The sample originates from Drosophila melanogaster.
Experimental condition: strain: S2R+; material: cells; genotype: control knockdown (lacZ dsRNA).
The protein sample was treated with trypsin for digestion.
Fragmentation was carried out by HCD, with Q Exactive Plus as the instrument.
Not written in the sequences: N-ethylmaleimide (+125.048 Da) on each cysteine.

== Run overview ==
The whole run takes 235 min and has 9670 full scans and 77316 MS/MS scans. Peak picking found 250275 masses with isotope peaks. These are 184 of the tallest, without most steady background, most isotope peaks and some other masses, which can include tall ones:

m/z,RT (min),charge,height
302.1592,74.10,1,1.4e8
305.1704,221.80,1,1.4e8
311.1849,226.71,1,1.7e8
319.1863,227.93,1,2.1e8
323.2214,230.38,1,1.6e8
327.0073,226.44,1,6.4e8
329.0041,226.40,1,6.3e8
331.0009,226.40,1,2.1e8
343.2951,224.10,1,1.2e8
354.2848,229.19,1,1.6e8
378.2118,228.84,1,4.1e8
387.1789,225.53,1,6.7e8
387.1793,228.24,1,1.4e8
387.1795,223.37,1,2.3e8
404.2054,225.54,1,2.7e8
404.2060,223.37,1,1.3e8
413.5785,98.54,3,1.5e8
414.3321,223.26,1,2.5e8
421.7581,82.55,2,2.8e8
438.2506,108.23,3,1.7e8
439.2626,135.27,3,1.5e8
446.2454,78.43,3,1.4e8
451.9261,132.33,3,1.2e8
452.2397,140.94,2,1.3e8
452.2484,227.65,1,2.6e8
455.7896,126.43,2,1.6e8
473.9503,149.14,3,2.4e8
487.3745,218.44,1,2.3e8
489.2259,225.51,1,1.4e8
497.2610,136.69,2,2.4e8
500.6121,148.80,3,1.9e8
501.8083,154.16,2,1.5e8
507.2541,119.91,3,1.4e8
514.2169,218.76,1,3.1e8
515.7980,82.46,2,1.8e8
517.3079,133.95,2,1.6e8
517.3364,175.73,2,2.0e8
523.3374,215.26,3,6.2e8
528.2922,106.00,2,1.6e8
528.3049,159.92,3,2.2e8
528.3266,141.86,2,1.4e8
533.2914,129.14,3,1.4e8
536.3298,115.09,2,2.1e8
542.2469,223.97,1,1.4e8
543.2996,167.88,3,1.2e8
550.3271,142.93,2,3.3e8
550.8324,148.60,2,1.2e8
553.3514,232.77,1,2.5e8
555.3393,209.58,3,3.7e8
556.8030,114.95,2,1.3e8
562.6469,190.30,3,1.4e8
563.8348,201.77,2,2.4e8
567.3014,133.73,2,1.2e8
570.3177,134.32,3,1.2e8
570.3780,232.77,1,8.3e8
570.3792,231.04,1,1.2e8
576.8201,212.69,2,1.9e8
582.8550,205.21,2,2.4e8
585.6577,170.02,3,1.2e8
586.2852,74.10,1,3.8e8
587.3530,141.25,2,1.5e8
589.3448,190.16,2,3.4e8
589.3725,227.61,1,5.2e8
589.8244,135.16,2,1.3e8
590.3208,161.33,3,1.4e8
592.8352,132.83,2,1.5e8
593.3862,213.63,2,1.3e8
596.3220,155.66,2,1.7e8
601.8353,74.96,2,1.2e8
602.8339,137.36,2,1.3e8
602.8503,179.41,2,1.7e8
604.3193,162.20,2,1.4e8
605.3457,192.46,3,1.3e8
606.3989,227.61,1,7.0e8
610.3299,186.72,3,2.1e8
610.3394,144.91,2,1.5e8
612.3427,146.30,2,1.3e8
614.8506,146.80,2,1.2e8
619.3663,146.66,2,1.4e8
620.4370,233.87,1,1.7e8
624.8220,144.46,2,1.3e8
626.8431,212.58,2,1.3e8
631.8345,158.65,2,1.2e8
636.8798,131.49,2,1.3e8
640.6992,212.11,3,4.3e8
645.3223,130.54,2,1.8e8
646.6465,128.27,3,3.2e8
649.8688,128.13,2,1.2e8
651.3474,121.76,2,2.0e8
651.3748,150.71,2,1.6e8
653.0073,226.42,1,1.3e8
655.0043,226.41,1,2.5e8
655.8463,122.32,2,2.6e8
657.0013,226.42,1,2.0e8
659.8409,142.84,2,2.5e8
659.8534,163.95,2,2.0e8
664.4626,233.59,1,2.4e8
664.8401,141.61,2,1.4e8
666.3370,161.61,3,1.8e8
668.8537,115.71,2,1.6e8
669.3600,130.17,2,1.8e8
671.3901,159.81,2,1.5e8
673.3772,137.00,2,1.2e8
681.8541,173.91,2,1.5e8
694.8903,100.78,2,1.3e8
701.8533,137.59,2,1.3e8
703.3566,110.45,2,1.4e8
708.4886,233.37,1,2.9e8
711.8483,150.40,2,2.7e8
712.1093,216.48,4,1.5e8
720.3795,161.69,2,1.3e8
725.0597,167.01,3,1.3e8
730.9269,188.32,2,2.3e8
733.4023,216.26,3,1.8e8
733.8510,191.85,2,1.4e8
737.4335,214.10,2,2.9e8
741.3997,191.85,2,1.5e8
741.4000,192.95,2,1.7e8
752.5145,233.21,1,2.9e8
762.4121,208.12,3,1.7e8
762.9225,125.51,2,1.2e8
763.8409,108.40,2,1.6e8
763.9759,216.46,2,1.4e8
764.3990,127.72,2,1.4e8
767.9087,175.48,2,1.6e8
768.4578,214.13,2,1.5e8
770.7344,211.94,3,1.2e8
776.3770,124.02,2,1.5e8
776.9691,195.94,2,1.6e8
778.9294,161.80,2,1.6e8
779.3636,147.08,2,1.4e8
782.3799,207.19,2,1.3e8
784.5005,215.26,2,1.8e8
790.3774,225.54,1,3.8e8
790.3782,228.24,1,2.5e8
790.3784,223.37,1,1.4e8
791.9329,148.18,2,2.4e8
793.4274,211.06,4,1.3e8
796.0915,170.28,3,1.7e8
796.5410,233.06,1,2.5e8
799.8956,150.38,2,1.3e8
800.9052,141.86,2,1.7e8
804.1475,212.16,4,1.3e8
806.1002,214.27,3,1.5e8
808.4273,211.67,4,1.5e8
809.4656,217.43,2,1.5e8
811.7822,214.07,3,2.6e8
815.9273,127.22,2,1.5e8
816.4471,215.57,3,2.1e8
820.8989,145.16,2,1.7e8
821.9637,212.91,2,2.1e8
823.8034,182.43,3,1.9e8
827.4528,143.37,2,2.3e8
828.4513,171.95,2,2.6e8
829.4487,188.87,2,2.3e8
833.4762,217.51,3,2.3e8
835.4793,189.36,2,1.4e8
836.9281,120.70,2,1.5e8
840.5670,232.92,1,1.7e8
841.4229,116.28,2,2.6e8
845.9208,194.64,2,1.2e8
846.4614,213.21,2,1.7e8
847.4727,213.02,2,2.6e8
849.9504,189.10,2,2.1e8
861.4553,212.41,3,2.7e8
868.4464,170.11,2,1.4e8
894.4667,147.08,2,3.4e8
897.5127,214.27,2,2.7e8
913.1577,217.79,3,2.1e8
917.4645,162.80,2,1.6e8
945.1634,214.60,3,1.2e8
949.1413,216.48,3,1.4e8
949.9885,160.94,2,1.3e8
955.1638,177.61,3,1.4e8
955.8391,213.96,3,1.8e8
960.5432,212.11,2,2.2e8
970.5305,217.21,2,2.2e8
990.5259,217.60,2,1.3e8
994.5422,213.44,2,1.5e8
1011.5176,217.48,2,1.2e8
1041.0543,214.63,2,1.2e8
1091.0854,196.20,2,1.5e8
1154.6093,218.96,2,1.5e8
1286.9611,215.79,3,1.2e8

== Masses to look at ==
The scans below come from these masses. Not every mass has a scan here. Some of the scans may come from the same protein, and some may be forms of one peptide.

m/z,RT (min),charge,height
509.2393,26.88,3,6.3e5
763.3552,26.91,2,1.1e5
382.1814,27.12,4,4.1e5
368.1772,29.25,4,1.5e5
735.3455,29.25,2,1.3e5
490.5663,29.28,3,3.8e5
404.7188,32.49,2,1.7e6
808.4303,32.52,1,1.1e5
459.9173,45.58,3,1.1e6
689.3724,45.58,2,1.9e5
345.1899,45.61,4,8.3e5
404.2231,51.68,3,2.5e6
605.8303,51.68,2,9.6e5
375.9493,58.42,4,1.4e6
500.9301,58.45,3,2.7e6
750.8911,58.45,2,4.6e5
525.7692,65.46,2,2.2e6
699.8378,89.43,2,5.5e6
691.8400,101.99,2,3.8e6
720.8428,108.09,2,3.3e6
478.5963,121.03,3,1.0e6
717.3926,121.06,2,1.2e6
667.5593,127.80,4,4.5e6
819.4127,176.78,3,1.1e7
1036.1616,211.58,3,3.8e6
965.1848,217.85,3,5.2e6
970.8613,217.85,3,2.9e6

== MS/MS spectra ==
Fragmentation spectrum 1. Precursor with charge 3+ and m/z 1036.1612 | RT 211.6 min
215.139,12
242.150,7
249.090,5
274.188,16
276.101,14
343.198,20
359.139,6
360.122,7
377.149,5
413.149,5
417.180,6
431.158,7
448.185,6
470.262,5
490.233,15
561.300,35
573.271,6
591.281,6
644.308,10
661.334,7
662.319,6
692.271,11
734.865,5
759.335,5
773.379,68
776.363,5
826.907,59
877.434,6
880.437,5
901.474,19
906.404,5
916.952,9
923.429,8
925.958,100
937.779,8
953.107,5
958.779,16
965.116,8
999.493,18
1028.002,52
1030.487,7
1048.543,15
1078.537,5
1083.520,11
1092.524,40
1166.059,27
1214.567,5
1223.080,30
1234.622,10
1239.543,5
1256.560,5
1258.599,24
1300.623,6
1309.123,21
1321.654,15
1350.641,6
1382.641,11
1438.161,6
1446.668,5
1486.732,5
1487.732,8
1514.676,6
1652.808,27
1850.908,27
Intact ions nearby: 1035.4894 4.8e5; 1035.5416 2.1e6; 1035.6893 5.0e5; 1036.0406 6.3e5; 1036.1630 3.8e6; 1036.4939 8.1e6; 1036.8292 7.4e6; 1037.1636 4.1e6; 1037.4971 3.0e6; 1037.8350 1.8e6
Marked peaks:
  274.188 y2
  561.300 y5
  773.379 y7
  901.474 y8
  1048.543 y9
  1234.622 y10
  1321.654 y11
  661.334 y11++
  734.865 y12++
  1652.808 y14
  826.907 y14++
  877.434 y15++
  1850.908 y16
  925.958 y16++
  999.493 y17++
  1028.002 y18++
  1092.524 y19++
  1166.059 y20++
  1223.080 y21++
  1258.599 y22++
  1309.123 y23++
  1382.641 y24++
  1446.668 y25++
  215.139 b2
  343.198 b3
  490.233 b4
  591.281 b5
  662.319 b6
  776.363 b7
  923.429 b8
  1256.560 b11
  916.952 y16-H2O++
  1083.520 y19-H2O++
  1214.567 y21-NH3++
  1350.641 y24-CH4SO++
  1438.161 y25-NH3++
  573.271 b5-H2O
  644.308 b6-H2O
  759.335 b7-NH3
  906.404 b8-NH3
  1239.543 b11-NH3
  1030.487 parent-NH3+++
  242.150 int IQ
  249.090 int M(ox)T
  276.101 int QM(ox)
  359.139 int QM(ox)T-H2O
  377.149 int QM(ox)T
  448.185 int QM(ox)TA
Likeliest peptide: TIQM(ox)TANFEGFPTPSFSWFKPDGTEVR (firm, 99%)

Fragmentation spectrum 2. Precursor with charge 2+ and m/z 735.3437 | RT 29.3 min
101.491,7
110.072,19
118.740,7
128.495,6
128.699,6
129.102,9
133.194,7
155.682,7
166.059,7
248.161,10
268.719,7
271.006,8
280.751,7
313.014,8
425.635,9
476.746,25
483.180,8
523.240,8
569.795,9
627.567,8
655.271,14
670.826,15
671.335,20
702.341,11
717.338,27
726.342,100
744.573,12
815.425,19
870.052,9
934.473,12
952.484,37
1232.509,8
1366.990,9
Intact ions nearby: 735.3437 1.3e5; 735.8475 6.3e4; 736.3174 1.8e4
Marked peaks:
  248.161 y2
  702.341 y6
  815.425 y7
  952.484 y8
  476.746 y8++
  569.795 y10++
  670.826 y12++
  655.271 b6
  129.102 y1-H2O
  934.473 y8-H2O
  726.342 parent-H2O++
  110.072 immonium H
Likeliest peptide: ESDSVHIETSHTK (firm, 99%)

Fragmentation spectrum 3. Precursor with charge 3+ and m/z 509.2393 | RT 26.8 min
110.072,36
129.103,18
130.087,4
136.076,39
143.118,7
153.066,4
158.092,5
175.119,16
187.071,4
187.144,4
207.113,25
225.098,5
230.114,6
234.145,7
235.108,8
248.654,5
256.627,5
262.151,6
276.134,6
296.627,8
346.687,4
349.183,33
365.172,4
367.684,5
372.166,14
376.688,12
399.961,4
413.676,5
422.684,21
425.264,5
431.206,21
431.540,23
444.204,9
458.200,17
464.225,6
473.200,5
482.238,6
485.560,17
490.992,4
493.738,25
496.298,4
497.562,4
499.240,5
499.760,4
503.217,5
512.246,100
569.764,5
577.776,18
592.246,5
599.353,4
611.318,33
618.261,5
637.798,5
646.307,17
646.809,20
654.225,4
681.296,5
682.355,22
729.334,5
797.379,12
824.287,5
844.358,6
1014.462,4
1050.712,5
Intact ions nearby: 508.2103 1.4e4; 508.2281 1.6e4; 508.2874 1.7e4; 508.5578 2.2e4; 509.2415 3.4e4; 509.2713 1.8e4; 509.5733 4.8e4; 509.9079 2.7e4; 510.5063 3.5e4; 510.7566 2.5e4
Marked peaks:
  175.119 y1
  262.151 y2
  349.183 y3
  512.246 y4
  256.627 y4++
  611.318 y5
  682.355 y6
  797.379 y7
  577.776 y10++
  646.307 y11++
  431.206 y11+++
  485.560 y12+++
  235.108 b2
  372.166 b3
  729.334 b6
  365.172 b6++
  844.358 b7
  422.684 b7++
  458.200 b8++
  1014.462 b9
  158.092 y1-NH3
  637.798 y11-NH3++
  413.676 b7-H2O++
  207.113 a2
  187.071 int DA
  473.200 int NDKD
  110.072 immonium H
  136.076 immonium Y
  431.540 y11+++ M+1
  646.809 y11++ M+1
Likeliest peptide: AYHNDKDAVYSSR (firm, 99%)

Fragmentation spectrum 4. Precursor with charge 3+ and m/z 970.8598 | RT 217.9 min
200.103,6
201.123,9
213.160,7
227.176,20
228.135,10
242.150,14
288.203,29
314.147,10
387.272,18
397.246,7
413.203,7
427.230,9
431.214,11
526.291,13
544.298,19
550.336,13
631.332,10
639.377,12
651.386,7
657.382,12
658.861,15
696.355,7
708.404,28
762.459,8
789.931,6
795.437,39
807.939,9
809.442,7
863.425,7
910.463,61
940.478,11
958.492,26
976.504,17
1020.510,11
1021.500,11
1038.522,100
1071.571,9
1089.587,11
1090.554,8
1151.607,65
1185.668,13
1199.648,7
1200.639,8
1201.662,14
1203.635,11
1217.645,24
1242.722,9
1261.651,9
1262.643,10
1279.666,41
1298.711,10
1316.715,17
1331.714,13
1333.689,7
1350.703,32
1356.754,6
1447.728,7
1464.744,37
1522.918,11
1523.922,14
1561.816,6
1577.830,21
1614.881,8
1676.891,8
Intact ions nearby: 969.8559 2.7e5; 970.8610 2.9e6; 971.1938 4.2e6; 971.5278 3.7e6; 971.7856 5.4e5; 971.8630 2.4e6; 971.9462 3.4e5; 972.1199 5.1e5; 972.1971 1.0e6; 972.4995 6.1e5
Marked peaks:
  288.203 y2
  387.272 y3
  550.336 y4
  651.386 y5
  708.404 y6
  795.437 y7
  910.463 y8
  1038.522 y9
  1151.607 y10
  1279.666 y11
  1350.703 y12
  1464.744 y13
  1577.830 y14
  1676.891 y15
  227.176 b2
  544.298 b5
  657.382 b6
  1020.510 y9-H2O
  1021.500 y9-NH3
  1261.651 y11-H2O
  1262.643 y11-NH3
  631.332 y11-H2O++
  1447.728 y13-NH3
  397.246 b4-H2O
  526.291 b5-H2O
  639.377 b6-H2O
  200.103 int AQ
  201.123 int LS
  213.160 int VL
  228.135 int QV
  242.150 int LQ
  314.147 int NAQ
  427.230 int LNAQ
  431.214 int LSTE
Likeliest peptide: ILSTELSTM(ox)LQVLNAQLQDSGTYVLR with an M+1 precursor (good, 85%)

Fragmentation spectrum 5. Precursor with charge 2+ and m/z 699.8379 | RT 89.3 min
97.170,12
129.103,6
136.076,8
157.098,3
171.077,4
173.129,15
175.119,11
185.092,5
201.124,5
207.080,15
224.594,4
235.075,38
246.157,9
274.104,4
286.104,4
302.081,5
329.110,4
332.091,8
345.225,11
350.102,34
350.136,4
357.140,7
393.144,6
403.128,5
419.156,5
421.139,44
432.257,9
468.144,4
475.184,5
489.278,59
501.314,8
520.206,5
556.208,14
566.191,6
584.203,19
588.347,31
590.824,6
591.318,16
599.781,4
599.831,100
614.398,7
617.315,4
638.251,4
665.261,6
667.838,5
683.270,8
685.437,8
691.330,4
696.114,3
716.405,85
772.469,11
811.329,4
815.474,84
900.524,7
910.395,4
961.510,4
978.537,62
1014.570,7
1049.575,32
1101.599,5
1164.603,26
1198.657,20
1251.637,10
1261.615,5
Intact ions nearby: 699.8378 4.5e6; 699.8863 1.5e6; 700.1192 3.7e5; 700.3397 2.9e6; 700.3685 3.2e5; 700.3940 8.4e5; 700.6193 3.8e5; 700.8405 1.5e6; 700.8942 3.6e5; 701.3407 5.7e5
Marked peaks:
  175.119 y1
  246.157 y2
  345.225 y3
  432.257 y4
  489.278 y5
  588.347 y6
  716.405 y7
  815.474 y8
  978.537 y9
  1049.575 y10
  1164.603 y11
  1251.637 y12
  235.075 b2
  350.102 b3
  421.139 b4
  584.203 b5
  683.270 b6
  811.329 b7
  910.395 b8
  961.510 y9-NH3
  617.315 y12-H2O++
  171.077 b2-CH4SO
  286.104 b3-CH4SO
  332.091 b3-H2O
  357.140 b4-CH4SO
  403.128 b4-H2O
  520.206 b5-CH4SO
  566.191 b5-H2O
  665.261 b6-H2O
  207.080 a2
  393.144 a4
  556.208 a5
  667.838 parent-CH4SO++
  691.330 parent-NH3++
  129.103 int VG-CO
  157.098 int VG
  274.104 int SDA
  350.136 int DAY
  136.076 immonium Y
Likeliest peptide: M(ox)SDAYVQVGSVAR (firm, 99%)
Further peaks fit a co-eluting peptide: TVPSNQSAIGVVAR/2 at m/z 699.89, with b2 201.124, y5 501.314, y6 614.398, y7 685.437, y8 772.469, y9 900.524, y10 1014.570, y11 1101.599, y12 1198.657

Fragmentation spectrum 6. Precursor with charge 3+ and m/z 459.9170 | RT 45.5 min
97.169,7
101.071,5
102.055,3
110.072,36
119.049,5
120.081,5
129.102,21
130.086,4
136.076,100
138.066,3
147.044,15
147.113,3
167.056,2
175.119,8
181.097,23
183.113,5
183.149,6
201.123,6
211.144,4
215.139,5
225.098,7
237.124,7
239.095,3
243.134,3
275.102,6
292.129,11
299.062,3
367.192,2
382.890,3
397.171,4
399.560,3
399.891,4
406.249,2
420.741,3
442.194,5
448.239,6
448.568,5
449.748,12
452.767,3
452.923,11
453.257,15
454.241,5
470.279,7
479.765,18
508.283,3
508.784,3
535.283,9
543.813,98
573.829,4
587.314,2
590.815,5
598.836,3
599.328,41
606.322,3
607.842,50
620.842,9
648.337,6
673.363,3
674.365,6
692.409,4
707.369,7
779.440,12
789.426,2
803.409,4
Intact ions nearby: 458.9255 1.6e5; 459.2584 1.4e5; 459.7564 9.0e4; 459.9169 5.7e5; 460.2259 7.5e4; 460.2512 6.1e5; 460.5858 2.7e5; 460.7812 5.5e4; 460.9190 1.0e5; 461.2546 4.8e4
Marked peaks:
  147.113 y1
  406.249 y7++
  470.279 y8++
  543.813 y9++
  607.842 y10++
  292.129 b2
  129.102 y1-H2O
  130.086 y1-NH3
  598.836 y10-H2O++
  599.328 y10-NH3++
  275.102 b2-NH3
  454.241 parent-NH3+++
  101.071 immonium Q
  120.081 immonium F
  136.076 immonium Y
Likeliest peptide: YQFQTRPRPGK (good, 85%)

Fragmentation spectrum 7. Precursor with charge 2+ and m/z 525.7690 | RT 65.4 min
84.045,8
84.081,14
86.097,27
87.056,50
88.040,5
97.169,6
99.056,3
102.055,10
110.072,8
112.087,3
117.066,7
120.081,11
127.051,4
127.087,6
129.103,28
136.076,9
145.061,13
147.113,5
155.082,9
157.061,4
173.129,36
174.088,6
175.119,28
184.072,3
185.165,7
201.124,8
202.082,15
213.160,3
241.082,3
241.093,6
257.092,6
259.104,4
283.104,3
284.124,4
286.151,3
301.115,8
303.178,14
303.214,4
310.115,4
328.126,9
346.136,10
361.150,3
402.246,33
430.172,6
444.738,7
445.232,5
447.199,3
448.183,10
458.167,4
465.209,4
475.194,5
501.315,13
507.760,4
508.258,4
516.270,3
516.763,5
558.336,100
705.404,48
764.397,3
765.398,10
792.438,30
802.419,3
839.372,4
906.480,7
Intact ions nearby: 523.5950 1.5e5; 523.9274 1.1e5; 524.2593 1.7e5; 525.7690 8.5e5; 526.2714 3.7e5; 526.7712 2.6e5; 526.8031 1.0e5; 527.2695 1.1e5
Marked peaks:
  175.119 y1
  303.178 y2
  402.246 y3
  501.315 y4
  558.336 y5
  705.404 y6
  792.438 y7
  906.480 y8
  145.061 b2
  259.104 b3
  346.136 b4
  286.151 y2-NH3
  444.738 y8-H2O++
  445.232 y8-NH3++
  127.051 b2-H2O
  241.093 b3-H2O
  328.126 b4-H2O
  475.194 b5-H2O
  117.066 a2
  516.763 parent-H2O++
  174.088 int SN-CO
  184.072 int SN-H2O
  202.082 int SN
  84.045 immonium Q-NH3
  87.056 immonium N
  112.087 immonium R-NH3
  120.081 immonium F
Likeliest peptide: GSNSFGVVQR (firm, 99%)

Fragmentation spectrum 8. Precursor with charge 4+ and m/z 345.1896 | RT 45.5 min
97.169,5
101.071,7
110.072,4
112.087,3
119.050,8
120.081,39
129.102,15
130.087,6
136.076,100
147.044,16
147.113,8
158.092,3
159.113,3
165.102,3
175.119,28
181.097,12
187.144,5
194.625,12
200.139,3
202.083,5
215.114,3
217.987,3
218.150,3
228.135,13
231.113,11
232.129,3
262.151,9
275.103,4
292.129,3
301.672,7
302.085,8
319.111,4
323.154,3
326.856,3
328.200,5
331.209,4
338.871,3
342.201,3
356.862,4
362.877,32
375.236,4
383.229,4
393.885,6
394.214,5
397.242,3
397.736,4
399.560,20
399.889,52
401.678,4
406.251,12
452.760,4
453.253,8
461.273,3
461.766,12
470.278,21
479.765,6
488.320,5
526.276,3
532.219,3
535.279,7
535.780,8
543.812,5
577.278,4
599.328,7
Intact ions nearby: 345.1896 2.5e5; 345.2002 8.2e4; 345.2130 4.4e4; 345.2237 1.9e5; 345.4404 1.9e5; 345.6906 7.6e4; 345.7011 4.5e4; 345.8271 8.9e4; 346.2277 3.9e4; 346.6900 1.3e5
Same neutral mass as scan 6, at another charge and at about the same time. Recurring here: scan 6's b2, y1, y7++, y8++ and y9++.
Marked peaks:
  147.113 y1
  406.251 y7++
  470.278 y8++
  543.812 y9++
  362.877 y9+++
  292.129 b2
  129.102 y1-H2O
  130.087 y1-NH3
  397.242 y7-H2O++
  397.736 y7-NH3++
  461.273 y8-H2O++
  461.766 y8-NH3++
  599.328 y10-NH3++
  275.103 b2-NH3
  101.071 immonium Q
  112.087 immonium R-NH3
  120.081 immonium F
  136.076 immonium Y
Likeliest peptide: YQFQTRPRPGK (tentative, 55%)

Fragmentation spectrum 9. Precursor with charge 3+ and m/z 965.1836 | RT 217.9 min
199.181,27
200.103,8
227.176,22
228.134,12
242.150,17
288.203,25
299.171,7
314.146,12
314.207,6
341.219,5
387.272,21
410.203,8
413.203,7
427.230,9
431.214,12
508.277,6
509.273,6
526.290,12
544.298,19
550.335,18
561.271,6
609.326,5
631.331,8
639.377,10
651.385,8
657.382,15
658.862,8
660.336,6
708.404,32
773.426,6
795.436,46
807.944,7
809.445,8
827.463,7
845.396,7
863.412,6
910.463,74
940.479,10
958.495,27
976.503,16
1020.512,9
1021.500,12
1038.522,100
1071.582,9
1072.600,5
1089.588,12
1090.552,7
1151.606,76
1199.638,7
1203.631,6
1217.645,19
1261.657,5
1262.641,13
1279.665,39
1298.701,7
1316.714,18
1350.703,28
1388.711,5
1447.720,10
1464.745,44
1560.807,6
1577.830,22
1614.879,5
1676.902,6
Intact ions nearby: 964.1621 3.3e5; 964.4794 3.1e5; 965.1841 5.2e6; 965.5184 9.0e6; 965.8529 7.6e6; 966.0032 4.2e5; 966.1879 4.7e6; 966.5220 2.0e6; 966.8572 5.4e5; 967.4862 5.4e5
Marked peaks:
  288.203 y2
  387.272 y3
  550.335 y4
  651.385 y5
  708.404 y6
  795.436 y7
  910.463 y8
  1038.522 y9
  1151.606 y10
  1279.665 y11
  1350.703 y12
  1464.745 y13
  1577.830 y14
  1676.902 y15
  227.176 b2
  314.207 b3
  544.298 b5
  657.382 b6
  976.503 b9
  1089.588 b10
  1217.645 b11
  1316.714 b12
  1614.879 b15
  1020.512 y9-H2O
  1021.500 y9-NH3
  1261.657 y11-H2O
  1262.641 y11-NH3
  631.331 y11-H2O++
  1447.720 y13-NH3
  1560.807 y14-NH3
  526.290 b5-H2O
  639.377 b6-H2O
  958.495 b9-H2O
  1071.582 b10-H2O
  1199.638 b11-H2O
  1298.701 b12-H2O
  199.181 a2
  200.103 int AQ
  228.134 int QV
  242.150 int LQ
  299.171 int LNA
  314.146 int NAQ
  341.219 int LQV
  427.230 int LNAQ
  431.214 int LSTE
Likeliest peptide: ILSTELSTMLQVLNAQLQDSGTYVLR (firm, 99%)

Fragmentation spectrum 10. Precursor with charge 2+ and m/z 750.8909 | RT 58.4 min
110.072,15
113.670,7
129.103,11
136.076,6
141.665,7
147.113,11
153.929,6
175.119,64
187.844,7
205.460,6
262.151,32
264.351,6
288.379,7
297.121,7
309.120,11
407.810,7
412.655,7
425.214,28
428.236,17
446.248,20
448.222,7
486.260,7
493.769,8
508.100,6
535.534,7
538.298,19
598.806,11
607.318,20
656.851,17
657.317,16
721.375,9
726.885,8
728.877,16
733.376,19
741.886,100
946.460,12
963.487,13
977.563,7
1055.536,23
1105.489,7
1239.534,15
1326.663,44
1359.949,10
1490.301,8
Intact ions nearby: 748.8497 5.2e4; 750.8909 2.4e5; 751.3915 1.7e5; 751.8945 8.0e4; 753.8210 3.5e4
Marked peaks:
  175.119 y1
  446.248 y3
  963.487 y8
  607.318 y10++
  656.851 y11++
  425.214 b4
  538.298 b5
  1055.536 b10
  1326.663 b12
  428.236 y3-H2O
  946.460 y8-NH3
  598.806 y10-NH3++
  741.886 parent-H2O++
  110.072 immonium H
Likeliest peptide: STVHITTISDRDR (firm, 99%)

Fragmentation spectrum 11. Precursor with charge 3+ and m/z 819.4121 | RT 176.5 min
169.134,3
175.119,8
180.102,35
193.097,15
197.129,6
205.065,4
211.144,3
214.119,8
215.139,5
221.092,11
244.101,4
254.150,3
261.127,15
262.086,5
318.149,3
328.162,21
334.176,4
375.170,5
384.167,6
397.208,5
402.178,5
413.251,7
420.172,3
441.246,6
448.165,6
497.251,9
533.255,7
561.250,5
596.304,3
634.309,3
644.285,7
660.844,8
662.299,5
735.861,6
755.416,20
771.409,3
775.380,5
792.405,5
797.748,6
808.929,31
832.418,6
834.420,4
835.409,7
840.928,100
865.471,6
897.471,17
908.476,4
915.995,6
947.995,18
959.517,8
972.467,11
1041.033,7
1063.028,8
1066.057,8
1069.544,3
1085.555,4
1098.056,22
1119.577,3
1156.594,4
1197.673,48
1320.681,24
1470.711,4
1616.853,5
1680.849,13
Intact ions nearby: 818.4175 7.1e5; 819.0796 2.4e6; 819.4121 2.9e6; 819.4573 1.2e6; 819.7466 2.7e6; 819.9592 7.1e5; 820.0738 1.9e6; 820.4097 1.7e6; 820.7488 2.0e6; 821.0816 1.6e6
Marked peaks: no assignments
Likeliest peptide: none found

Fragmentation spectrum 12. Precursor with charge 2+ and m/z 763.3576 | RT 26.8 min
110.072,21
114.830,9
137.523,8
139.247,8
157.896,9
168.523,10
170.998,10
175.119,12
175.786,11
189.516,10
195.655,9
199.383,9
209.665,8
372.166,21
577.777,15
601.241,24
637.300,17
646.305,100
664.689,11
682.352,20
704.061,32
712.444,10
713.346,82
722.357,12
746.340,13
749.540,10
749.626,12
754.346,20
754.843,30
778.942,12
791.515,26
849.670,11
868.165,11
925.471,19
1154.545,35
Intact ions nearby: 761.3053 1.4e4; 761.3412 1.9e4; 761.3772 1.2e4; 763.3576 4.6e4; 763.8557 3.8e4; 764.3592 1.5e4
The same neutral mass as scan 3, in a different charge state and at about the same time. The peaks in common include scan 3's b3, y1, y6, y10++ and y11++.
Marked peaks:
  175.119 y1
  682.352 y6
  925.471 y8
  1154.545 y10
  577.777 y10++
  646.305 y11++
  372.166 b3
  601.241 b5
  637.300 y11-H2O++
  754.346 parent-H2O++
  754.843 parent-NH3++
  110.072 immonium H
Likeliest peptide: AYHNDKDAVYSSR (good, 90%)

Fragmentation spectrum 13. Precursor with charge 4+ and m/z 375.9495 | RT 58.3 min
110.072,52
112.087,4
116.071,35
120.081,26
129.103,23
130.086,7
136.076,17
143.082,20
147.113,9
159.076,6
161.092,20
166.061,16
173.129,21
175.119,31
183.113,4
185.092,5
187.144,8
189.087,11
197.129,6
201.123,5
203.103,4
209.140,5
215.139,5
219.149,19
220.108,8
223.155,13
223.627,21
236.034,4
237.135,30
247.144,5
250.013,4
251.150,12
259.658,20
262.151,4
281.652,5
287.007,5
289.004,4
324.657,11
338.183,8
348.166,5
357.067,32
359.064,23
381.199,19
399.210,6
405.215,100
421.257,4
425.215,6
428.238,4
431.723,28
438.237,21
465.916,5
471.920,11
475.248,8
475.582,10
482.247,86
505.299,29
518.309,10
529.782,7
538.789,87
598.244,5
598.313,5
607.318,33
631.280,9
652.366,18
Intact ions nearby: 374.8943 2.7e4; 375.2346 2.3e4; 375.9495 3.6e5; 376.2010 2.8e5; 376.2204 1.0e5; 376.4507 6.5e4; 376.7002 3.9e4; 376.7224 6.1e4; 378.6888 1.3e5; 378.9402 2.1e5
Same neutral mass as scan 10, in a different charge state and at about the same time. Shared peaks include scan 10's b4, y1 and y10++.
Marked peaks:
  175.119 y1
  223.627 y3++
  324.657 y5++
  381.199 y6++
  431.723 y7++
  482.247 y8++
  538.789 y9++
  607.318 y10++
  405.215 y10+++
  438.237 y11+++
  471.920 y12+++
  189.087 b2
  425.215 b4
  428.238 y3-H2O
  631.280 y5-NH3
  529.782 y9-H2O++
  598.313 y10-H2O++
  161.092 a2
  173.129 int TV-CO
  183.113 int TV-H2O
  185.092 int TT-H2O
  187.144 int IT-CO
  197.129 int IT-H2O
  201.123 int TV
  203.103 int TT
  209.140 int VH-CO
  215.139 int IT
  223.155 int HI-CO
  237.135 int VH
  251.150 int HI
  338.183 int TVH
  110.072 immonium H
  112.087 immonium R-NH3
Likeliest peptide: STVHITTISDRDR (firm, 99%)

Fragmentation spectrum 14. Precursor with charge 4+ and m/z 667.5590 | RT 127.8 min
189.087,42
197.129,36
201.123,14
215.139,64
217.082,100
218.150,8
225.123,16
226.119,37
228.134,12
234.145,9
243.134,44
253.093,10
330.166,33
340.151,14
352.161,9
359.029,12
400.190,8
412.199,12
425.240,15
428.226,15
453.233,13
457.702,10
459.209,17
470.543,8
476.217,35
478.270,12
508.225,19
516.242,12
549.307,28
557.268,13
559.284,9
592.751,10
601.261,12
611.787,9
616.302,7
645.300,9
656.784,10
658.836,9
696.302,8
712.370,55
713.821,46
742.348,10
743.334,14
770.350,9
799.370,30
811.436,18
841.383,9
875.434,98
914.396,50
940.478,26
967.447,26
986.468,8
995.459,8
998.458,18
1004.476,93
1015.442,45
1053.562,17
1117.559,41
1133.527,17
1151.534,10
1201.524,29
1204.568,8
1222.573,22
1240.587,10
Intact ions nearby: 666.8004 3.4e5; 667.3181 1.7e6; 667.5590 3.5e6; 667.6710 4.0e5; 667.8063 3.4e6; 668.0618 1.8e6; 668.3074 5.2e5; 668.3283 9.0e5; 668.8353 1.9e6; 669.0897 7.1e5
Marked peaks:
  234.145 y2
  428.226 y4
  557.268 y5
  742.348 y7
  799.370 y8
  400.190 y8++
  914.396 y9
  457.702 y9++
  1015.442 y10
  508.225 y10++
  1201.524 y11
  601.261 y11++
  713.821 y13++
  476.217 y13+++
  841.383 y16++
  243.134 b2
  1240.587 b11
  592.751 y11-NH3++
  656.784 y12-NH3++
  225.123 b2-H2O
  340.151 b3-H2O
  453.233 b4-H2O
  616.302 b5-H2O
  967.447 b8-H2O
  1151.534 b10-H2O
  1222.573 b11-H2O
  611.787 b11-H2O++
  215.139 a2
  330.166 a3
  189.087 int TN(deam)-CO
  217.082 int TN(deam)
  226.119 int PQ
  253.093 int HD
  352.161 int VHD
  412.199 int PQW
Likeliest peptide: EIDLYVHDPSAPQWTN(deam)GGQEGHSK with an M+1 precursor (good, 90%)

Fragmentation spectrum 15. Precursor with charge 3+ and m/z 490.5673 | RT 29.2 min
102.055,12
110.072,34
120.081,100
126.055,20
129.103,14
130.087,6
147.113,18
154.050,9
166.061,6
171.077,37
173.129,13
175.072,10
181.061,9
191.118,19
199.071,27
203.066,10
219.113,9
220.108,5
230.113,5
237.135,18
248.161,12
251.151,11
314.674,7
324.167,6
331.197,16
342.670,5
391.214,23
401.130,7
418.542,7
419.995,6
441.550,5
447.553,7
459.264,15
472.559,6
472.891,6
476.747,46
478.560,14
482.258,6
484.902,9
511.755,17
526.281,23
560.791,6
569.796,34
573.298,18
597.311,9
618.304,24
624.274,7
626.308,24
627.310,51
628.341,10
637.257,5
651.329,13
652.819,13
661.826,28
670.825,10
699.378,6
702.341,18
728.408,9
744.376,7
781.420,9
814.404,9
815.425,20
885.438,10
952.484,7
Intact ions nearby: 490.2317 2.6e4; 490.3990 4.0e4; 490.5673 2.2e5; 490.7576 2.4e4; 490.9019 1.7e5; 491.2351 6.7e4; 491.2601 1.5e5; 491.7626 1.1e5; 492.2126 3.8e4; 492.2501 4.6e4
The same neutral mass as scan 2, at another charge and at about the same time. Recurring here: that scan's y2, y6, y7, y8, y8++, y10++ and y12++.
Marked peaks:
  147.113 y1
  248.161 y2
  573.298 y5
  702.341 y6
  815.425 y7
  952.484 y8
  476.747 y8++
  526.281 y9++
  569.796 y10++
  627.310 y11++
  418.542 y11+++
  670.825 y12++
  447.553 y12+++
  129.103 y1-H2O
  130.087 y1-NH3
  342.670 y6-H2O++
  560.791 y10-H2O++
  618.304 y11-H2O++
  661.826 y12-H2O++
  199.071 b2-H2O
  401.130 b4-H2O
  637.257 b6-H2O
  102.055 a1
  175.072 int SD-CO
  203.066 int SD
  237.135 int VH
  251.151 int HI
  324.167 int SVH
  110.072 immonium H
Likeliest peptide: ESDSVHIETSHTK (firm, 99%)
Further peaks fit a co-eluting peptide: FATQHADAPQQQK/3 at m/z 490.58, with b2 219.113, y5 628.341, y6 699.378, y7 814.404, y8 885.438

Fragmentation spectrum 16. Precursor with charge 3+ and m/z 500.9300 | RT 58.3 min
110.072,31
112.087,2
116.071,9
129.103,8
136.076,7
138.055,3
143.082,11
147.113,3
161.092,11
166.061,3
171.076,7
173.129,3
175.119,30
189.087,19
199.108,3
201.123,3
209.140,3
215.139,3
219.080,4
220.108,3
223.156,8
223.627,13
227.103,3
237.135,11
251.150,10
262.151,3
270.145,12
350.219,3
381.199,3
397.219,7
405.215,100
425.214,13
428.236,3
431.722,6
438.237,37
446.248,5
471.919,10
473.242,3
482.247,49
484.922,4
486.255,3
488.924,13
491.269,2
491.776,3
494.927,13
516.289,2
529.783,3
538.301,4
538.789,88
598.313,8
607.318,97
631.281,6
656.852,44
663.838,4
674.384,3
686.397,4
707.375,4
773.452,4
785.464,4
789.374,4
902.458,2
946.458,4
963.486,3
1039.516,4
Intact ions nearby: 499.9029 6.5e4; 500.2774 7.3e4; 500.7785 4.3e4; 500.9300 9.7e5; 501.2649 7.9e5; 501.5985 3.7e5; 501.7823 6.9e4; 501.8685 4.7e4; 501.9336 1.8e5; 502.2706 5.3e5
The same neutral mass as scan 13, in a different charge state and at about the same time. Recurring here: scan 13's y6++, y7++, y8++, y9++, y10++, y10+++, y11+++ and y12+++.
Marked peaks:
  175.119 y1
  446.248 y3
  223.627 y3++
  381.199 y6++
  431.722 y7++
  963.486 y8
  482.247 y8++
  538.789 y9++
  607.318 y10++
  405.215 y10+++
  656.852 y11++
  438.237 y11+++
  707.375 y12++
  471.919 y12+++
  189.087 b2
  425.214 b4
  538.301 b5
  663.838 b12++
  428.236 y3-H2O
  631.281 y5-NH3
  946.458 y8-NH3
  473.242 y8-H2O++
  529.783 y9-H2O++
  598.313 y10-H2O++
  171.076 b2-H2O
  270.145 b3-H2O
  161.092 a2
  397.219 a4
  494.927 parent-H2O+++
  173.129 int TV-CO
  201.123 int TV
  209.140 int VH-CO
  215.139 int IT
  223.156 int HI-CO
  237.135 int VH
  251.150 int HI
  350.219 int VHI
  110.072 immonium H
  112.087 immonium R-NH3
Likeliest peptide: STVHITTISDRDR (firm, 99%)

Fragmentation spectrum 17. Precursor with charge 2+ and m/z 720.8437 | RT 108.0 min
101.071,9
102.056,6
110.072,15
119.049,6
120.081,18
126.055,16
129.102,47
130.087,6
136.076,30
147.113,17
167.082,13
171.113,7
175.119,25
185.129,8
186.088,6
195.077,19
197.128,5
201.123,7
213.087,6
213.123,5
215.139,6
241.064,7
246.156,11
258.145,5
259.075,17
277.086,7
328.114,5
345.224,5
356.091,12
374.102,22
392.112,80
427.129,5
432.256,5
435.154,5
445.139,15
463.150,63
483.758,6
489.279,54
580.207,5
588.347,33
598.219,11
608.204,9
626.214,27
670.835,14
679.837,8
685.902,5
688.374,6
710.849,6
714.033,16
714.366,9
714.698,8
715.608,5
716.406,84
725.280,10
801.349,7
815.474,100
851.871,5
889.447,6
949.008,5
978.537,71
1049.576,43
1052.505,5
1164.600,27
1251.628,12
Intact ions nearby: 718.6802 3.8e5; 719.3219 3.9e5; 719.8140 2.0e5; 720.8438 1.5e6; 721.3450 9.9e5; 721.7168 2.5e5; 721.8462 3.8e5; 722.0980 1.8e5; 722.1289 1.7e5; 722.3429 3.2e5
Relative to scan 5, this peptide measures about 42.01 Da heavier. Recurring here: that scan's y5, y6, y7, y8, y9, y10, y11 and y12. Shifted by that mass: scan 5's b2 to 277.086, b3 to 392.112, b4 to 463.150, b5 to 626.214, b6 to 725.280.
Marked peaks:
  175.119 y1
  246.156 y2
  345.224 y3
  432.256 y4
  489.279 y5
  588.347 y6
  716.406 y7
  815.474 y8
  978.537 y9
  1049.576 y10
  1164.600 y11
  1251.628 y12
  277.086 b2
  392.112 b3
  463.150 b4
  626.214 b5
  725.280 b6
  213.087 b2-CH4SO
  259.075 b2-H2O
  328.114 b3-CH4SO
  374.102 b3-H2O
  445.139 b4-H2O
  608.204 b5-H2O
  435.154 a4
  598.219 a5
  171.113 int VA
  258.145 int SVA
  101.071 immonium Q
  136.076 immonium Y
Likeliest peptide: (ac)-M(ox)SDAYVQVGSVAR (good, 90%)

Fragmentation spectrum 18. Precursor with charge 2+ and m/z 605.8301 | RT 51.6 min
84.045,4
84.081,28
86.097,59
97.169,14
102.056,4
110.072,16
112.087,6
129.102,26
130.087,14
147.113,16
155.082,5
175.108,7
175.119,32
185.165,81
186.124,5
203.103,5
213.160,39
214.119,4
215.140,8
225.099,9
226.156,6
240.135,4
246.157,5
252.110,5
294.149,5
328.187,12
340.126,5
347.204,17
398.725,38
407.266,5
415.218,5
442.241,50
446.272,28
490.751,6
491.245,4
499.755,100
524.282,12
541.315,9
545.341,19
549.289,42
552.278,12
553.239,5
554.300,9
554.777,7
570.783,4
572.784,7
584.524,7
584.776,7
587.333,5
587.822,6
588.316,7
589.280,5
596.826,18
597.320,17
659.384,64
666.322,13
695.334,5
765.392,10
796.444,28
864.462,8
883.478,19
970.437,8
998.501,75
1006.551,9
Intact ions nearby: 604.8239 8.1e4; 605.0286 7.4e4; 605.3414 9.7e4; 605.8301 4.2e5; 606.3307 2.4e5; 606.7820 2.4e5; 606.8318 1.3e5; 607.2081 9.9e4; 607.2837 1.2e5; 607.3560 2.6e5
Marked peaks:
  175.119 y1
  246.157 y2
  347.204 y3
  446.272 y4
  545.341 y5
  659.384 y6
  796.444 y7
  398.725 y7++
  883.478 y8
  442.241 y8++
  998.501 y9
  499.755 y9++
  549.289 y10++
  213.160 b2
  328.187 b3
  415.218 b4
  552.278 b5
  666.322 b6
  765.392 b7
  864.462 b8
  490.751 y9-H2O++
  491.245 y9-NH3++
  185.165 a2
  524.282 a5
  596.826 parent-H2O++
  597.320 parent-NH3++
  186.124 int NV-CO
  214.119 int NV
  225.099 int SH
  252.110 int HN
  340.126 int DSH
  86.097 immonium L/I
  110.072 immonium H
  112.087 immonium R-NH3
Likeliest peptide: LVDSHNVVTAR (firm, 99%)

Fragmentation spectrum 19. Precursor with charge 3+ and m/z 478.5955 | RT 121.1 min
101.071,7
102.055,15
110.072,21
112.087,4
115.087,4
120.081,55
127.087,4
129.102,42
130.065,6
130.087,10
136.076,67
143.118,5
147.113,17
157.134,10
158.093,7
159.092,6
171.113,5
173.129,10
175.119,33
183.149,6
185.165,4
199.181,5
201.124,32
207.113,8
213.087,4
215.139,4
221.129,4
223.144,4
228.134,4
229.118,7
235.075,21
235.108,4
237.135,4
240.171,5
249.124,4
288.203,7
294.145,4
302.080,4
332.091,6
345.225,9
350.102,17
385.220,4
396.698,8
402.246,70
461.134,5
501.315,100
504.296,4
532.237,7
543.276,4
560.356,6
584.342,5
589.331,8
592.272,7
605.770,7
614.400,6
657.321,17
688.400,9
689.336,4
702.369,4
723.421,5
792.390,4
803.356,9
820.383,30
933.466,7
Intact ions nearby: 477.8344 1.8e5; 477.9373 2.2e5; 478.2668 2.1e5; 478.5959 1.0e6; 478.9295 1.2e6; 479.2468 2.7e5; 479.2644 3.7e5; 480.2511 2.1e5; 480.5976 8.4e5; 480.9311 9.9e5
Marked peaks:
  175.119 y1
  288.203 y2
  345.225 y3
  402.246 y4
  501.315 y5
  614.400 y6
  229.118 b2
  543.276 b5
  657.321 b6
  820.383 b7
  933.466 b8
  158.093 y1-NH3
  385.220 y4-NH3
  803.356 b7-NH3
  201.124 a2
  792.390 a7
  143.118 int GL-CO
  171.113 int GL
  228.134 int GGL
  112.087 immonium R-NH3
  136.076 immonium Y
Likeliest peptide: DLDKANYIVGGLR (firm, 99%)

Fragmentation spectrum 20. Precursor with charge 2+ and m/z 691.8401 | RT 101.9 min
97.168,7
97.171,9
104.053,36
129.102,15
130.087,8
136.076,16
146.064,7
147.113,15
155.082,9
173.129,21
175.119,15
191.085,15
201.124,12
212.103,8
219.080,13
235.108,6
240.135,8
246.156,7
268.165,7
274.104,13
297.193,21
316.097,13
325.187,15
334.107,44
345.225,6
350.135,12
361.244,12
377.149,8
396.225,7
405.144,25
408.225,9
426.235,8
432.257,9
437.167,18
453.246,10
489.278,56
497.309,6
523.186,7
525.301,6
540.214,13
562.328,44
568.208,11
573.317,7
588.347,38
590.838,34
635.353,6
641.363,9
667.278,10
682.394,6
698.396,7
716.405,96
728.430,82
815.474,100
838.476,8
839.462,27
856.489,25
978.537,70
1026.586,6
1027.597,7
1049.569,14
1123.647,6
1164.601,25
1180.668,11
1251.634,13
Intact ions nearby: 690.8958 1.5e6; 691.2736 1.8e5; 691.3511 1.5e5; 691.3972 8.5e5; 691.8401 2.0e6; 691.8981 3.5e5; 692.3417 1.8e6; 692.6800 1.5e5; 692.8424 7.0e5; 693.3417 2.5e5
Against scan 5, this peptide measures about 16.00 Da lighter. The peaks in common include scan 5's y5, y6, y7, y8, y9, y10, y11 and y12. Moved by the same mass: scan 5's b2 to 219.080, b3 to 334.107, b4 to 405.144, b5 to 568.208, b6 to 667.278.
Marked peaks:
  175.119 y1
  246.156 y2
  345.225 y3
  432.257 y4
  489.278 y5
  588.347 y6
  716.405 y7
  815.474 y8
  978.537 y9
  1049.569 y10
  1164.601 y11
  1251.634 y12
  219.080 b2
  334.107 b3
  405.144 b4
  568.208 b5
  667.278 b6
  698.396 y7-H2O
  316.097 b3-H2O
  191.085 a2
  377.149 a4
  540.214 a5
  235.108 int AY
  274.104 int SDA
  350.135 int DAY
  437.167 int SDAY
  104.053 immonium M
  136.076 immonium Y
Likeliest peptide: MSDAYVQVGSVAR (firm, 99%)
Further peaks fit a co-eluting peptide: VTGPGIQPNGVTIK/2 at m/z 690.90, with y1 147.113, b2 201.124, y3 361.244, b6 525.301, y7 728.430, y8 856.489, y11 1123.647, y12 1180.668

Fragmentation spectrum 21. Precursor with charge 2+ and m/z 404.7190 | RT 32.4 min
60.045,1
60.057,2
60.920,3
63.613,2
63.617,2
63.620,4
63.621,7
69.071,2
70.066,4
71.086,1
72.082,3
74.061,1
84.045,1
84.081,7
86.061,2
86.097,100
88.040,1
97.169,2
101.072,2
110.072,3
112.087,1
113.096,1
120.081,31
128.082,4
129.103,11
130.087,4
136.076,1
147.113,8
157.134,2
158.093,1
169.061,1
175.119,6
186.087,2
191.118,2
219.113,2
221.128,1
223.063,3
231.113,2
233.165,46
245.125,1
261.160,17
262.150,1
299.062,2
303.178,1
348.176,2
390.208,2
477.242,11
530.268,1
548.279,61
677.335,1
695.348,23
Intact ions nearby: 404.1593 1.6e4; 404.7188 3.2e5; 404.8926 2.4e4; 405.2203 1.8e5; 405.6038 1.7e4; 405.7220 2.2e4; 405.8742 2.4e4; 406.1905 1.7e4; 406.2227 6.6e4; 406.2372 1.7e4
Marked peaks:
  175.119 y1
  262.150 y2
  390.208 y3
  477.242 y4
  548.279 y5
  695.348 y6
  348.176 y6++
  261.160 b2
  158.093 y1-NH3
  245.125 y2-NH3
  677.335 y6-H2O
  233.165 a2
  191.118 int FA-CO
  219.113 int FA
  60.045 immonium S
  84.045 immonium Q-NH3
  86.097 immonium L/I
  101.072 immonium Q
  112.087 immonium R-NH3
  120.081 immonium F
Likeliest peptide: IFASQSR (firm, 99%)

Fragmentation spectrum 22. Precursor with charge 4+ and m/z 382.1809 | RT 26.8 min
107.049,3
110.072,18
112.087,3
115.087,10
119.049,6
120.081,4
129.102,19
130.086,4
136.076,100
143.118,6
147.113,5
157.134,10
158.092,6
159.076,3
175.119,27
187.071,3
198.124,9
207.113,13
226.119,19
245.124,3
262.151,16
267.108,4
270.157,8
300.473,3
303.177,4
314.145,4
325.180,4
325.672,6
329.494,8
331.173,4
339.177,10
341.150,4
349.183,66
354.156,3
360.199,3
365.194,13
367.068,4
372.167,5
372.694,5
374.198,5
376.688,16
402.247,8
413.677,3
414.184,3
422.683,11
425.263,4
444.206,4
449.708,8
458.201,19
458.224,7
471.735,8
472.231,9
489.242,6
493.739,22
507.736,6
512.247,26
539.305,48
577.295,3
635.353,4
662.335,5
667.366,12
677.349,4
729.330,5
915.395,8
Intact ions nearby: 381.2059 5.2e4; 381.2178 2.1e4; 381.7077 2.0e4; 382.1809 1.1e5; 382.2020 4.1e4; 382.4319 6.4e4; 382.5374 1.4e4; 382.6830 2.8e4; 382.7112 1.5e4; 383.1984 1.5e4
The same neutral mass as scan 3, at another charge and at about the same time. Shared peaks include that scan's b3, b6, b7++, b8++, y1, y2, y3 and y4.
Marked peaks:
  175.119 y1
  262.151 y2
  349.183 y3
  512.247 y4
  372.167 b3
  729.330 b6
  422.683 b7++
  915.395 b8
  458.201 b8++
  507.736 b9++
  158.092 y1-NH3
  245.124 y2-NH3
  331.173 y3-H2O
  354.156 b3-H2O
  413.677 b7-H2O++
  207.113 a2
  159.076 int DA-CO
  187.071 int DA
  110.072 immonium H
  112.087 immonium R-NH3
  136.076 immonium Y
Likeliest peptide: AYHNDKDAVYSSR (firm, 99%)

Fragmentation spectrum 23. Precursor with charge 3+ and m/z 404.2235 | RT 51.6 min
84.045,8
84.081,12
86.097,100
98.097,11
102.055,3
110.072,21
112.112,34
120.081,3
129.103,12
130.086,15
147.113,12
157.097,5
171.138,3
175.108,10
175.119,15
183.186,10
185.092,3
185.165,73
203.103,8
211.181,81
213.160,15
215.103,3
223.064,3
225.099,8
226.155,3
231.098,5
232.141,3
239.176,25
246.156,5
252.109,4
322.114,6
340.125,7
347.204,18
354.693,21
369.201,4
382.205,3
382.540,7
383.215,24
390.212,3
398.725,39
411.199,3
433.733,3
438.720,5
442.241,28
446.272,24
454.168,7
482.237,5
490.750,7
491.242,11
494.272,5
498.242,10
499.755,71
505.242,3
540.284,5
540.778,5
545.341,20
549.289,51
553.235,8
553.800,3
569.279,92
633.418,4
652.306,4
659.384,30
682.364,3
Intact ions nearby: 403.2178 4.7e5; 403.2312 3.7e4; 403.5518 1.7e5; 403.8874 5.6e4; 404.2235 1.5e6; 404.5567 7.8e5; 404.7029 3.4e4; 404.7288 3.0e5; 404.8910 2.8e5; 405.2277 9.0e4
The same neutral mass as scan 18, in a different charge state and at about the same time. Shared peaks include scan 18's y3, y4, y5, y6, y7++, y8++, y9++ and y10++.
Marked peaks:
  175.119 y1
  246.156 y2
  347.204 y3
  446.272 y4
  545.341 y5
  659.384 y6
  398.725 y7++
  442.241 y8++
  499.755 y9++
  549.289 y10++
  213.160 b2
  390.212 y7-NH3++
  490.750 y9-H2O++
  491.242 y9-NH3++
  540.284 y10-H2O++
  540.778 y10-NH3++
  185.165 a2
  215.103 int VD
  225.099 int SH
  252.109 int HN
  322.114 int DSH-H2O
  340.125 int DSH
  454.168 int DSHN
  86.097 immonium L/I
  110.072 immonium H
Likeliest peptide: LVDSHNVVTAR (firm, 99%)

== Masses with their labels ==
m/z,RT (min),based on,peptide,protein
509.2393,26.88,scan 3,AYHNDKDAVYSSR,Pvr
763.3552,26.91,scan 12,AYHNDKDAVYSSR,Pvr
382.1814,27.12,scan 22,AYHNDKDAVYSSR,Pvr
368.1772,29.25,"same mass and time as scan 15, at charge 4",ESDSVHIETSHTK,Pvr
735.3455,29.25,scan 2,ESDSVHIETSHTK,Pvr
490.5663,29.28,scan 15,ESDSVHIETSHTK,Pvr
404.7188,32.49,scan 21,IFASQSR,Pvr
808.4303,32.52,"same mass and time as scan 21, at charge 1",IFASQSR,Pvr
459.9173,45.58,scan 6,YQFQTRPRPGK,Pvr
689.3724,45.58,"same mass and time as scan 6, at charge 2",YQFQTRPRPGK,Pvr
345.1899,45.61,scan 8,YQFQTRPRPGK (uncertain),"Pvr, if the peptide is right"
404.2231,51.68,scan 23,LVDSHNVVTAR,Pvr
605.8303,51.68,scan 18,LVDSHNVVTAR,Pvr
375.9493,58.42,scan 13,STVHITTISDRDR,Pvr
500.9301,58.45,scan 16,STVHITTISDRDR,Pvr
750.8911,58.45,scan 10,STVHITTISDRDR,Pvr
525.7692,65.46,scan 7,GSNSFGVVQR,Pvr
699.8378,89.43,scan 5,M(ox)SDAYVQVGSVAR,Pvr
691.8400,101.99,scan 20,MSDAYVQVGSVAR,Pvr
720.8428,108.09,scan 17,(ac)-M(ox)SDAYVQVGSVAR,Pvr
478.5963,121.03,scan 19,DLDKANYIVGGLR,aldehyde dehydrogenase (NAD(+)) (Q4QPQ0)
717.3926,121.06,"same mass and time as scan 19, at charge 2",DLDKANYIVGGLR,aldehyde dehydrogenase (NAD(+)) (Q4QPQ0)
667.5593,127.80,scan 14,EIDLYVHDPSAPQWTN(deam)GGQEGHSK with an M+1 precursor,Pvr
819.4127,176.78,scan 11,unknown,-
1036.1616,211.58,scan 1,TIQM(ox)TANFEGFPTPSFSWFKPDGTEVR,Pvr
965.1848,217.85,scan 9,ILSTELSTMLQVLNAQLQDSGTYVLR,Pvr
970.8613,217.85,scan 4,ILSTELSTM(ox)LQVLNAQLQDSGTYVLR with an M+1 precursor,Pvr

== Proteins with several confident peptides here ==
- Scans 1, 2, 3, 4, 5, 6, 7, 9, 10, 12, 13, 14, 15, 16, 17, 18, 20, 21, 22 and 23: 11 peptides of PDGF- and VEGF-receptor related, isoform J (Pvr, E1JHB7). These scans cover residues 160-170, 375-381, 458-484, 492-527, 541-553, 598-608, 700-712, 717-729 and 736-772 of its 1577 residues. Scan 8 may belong here too.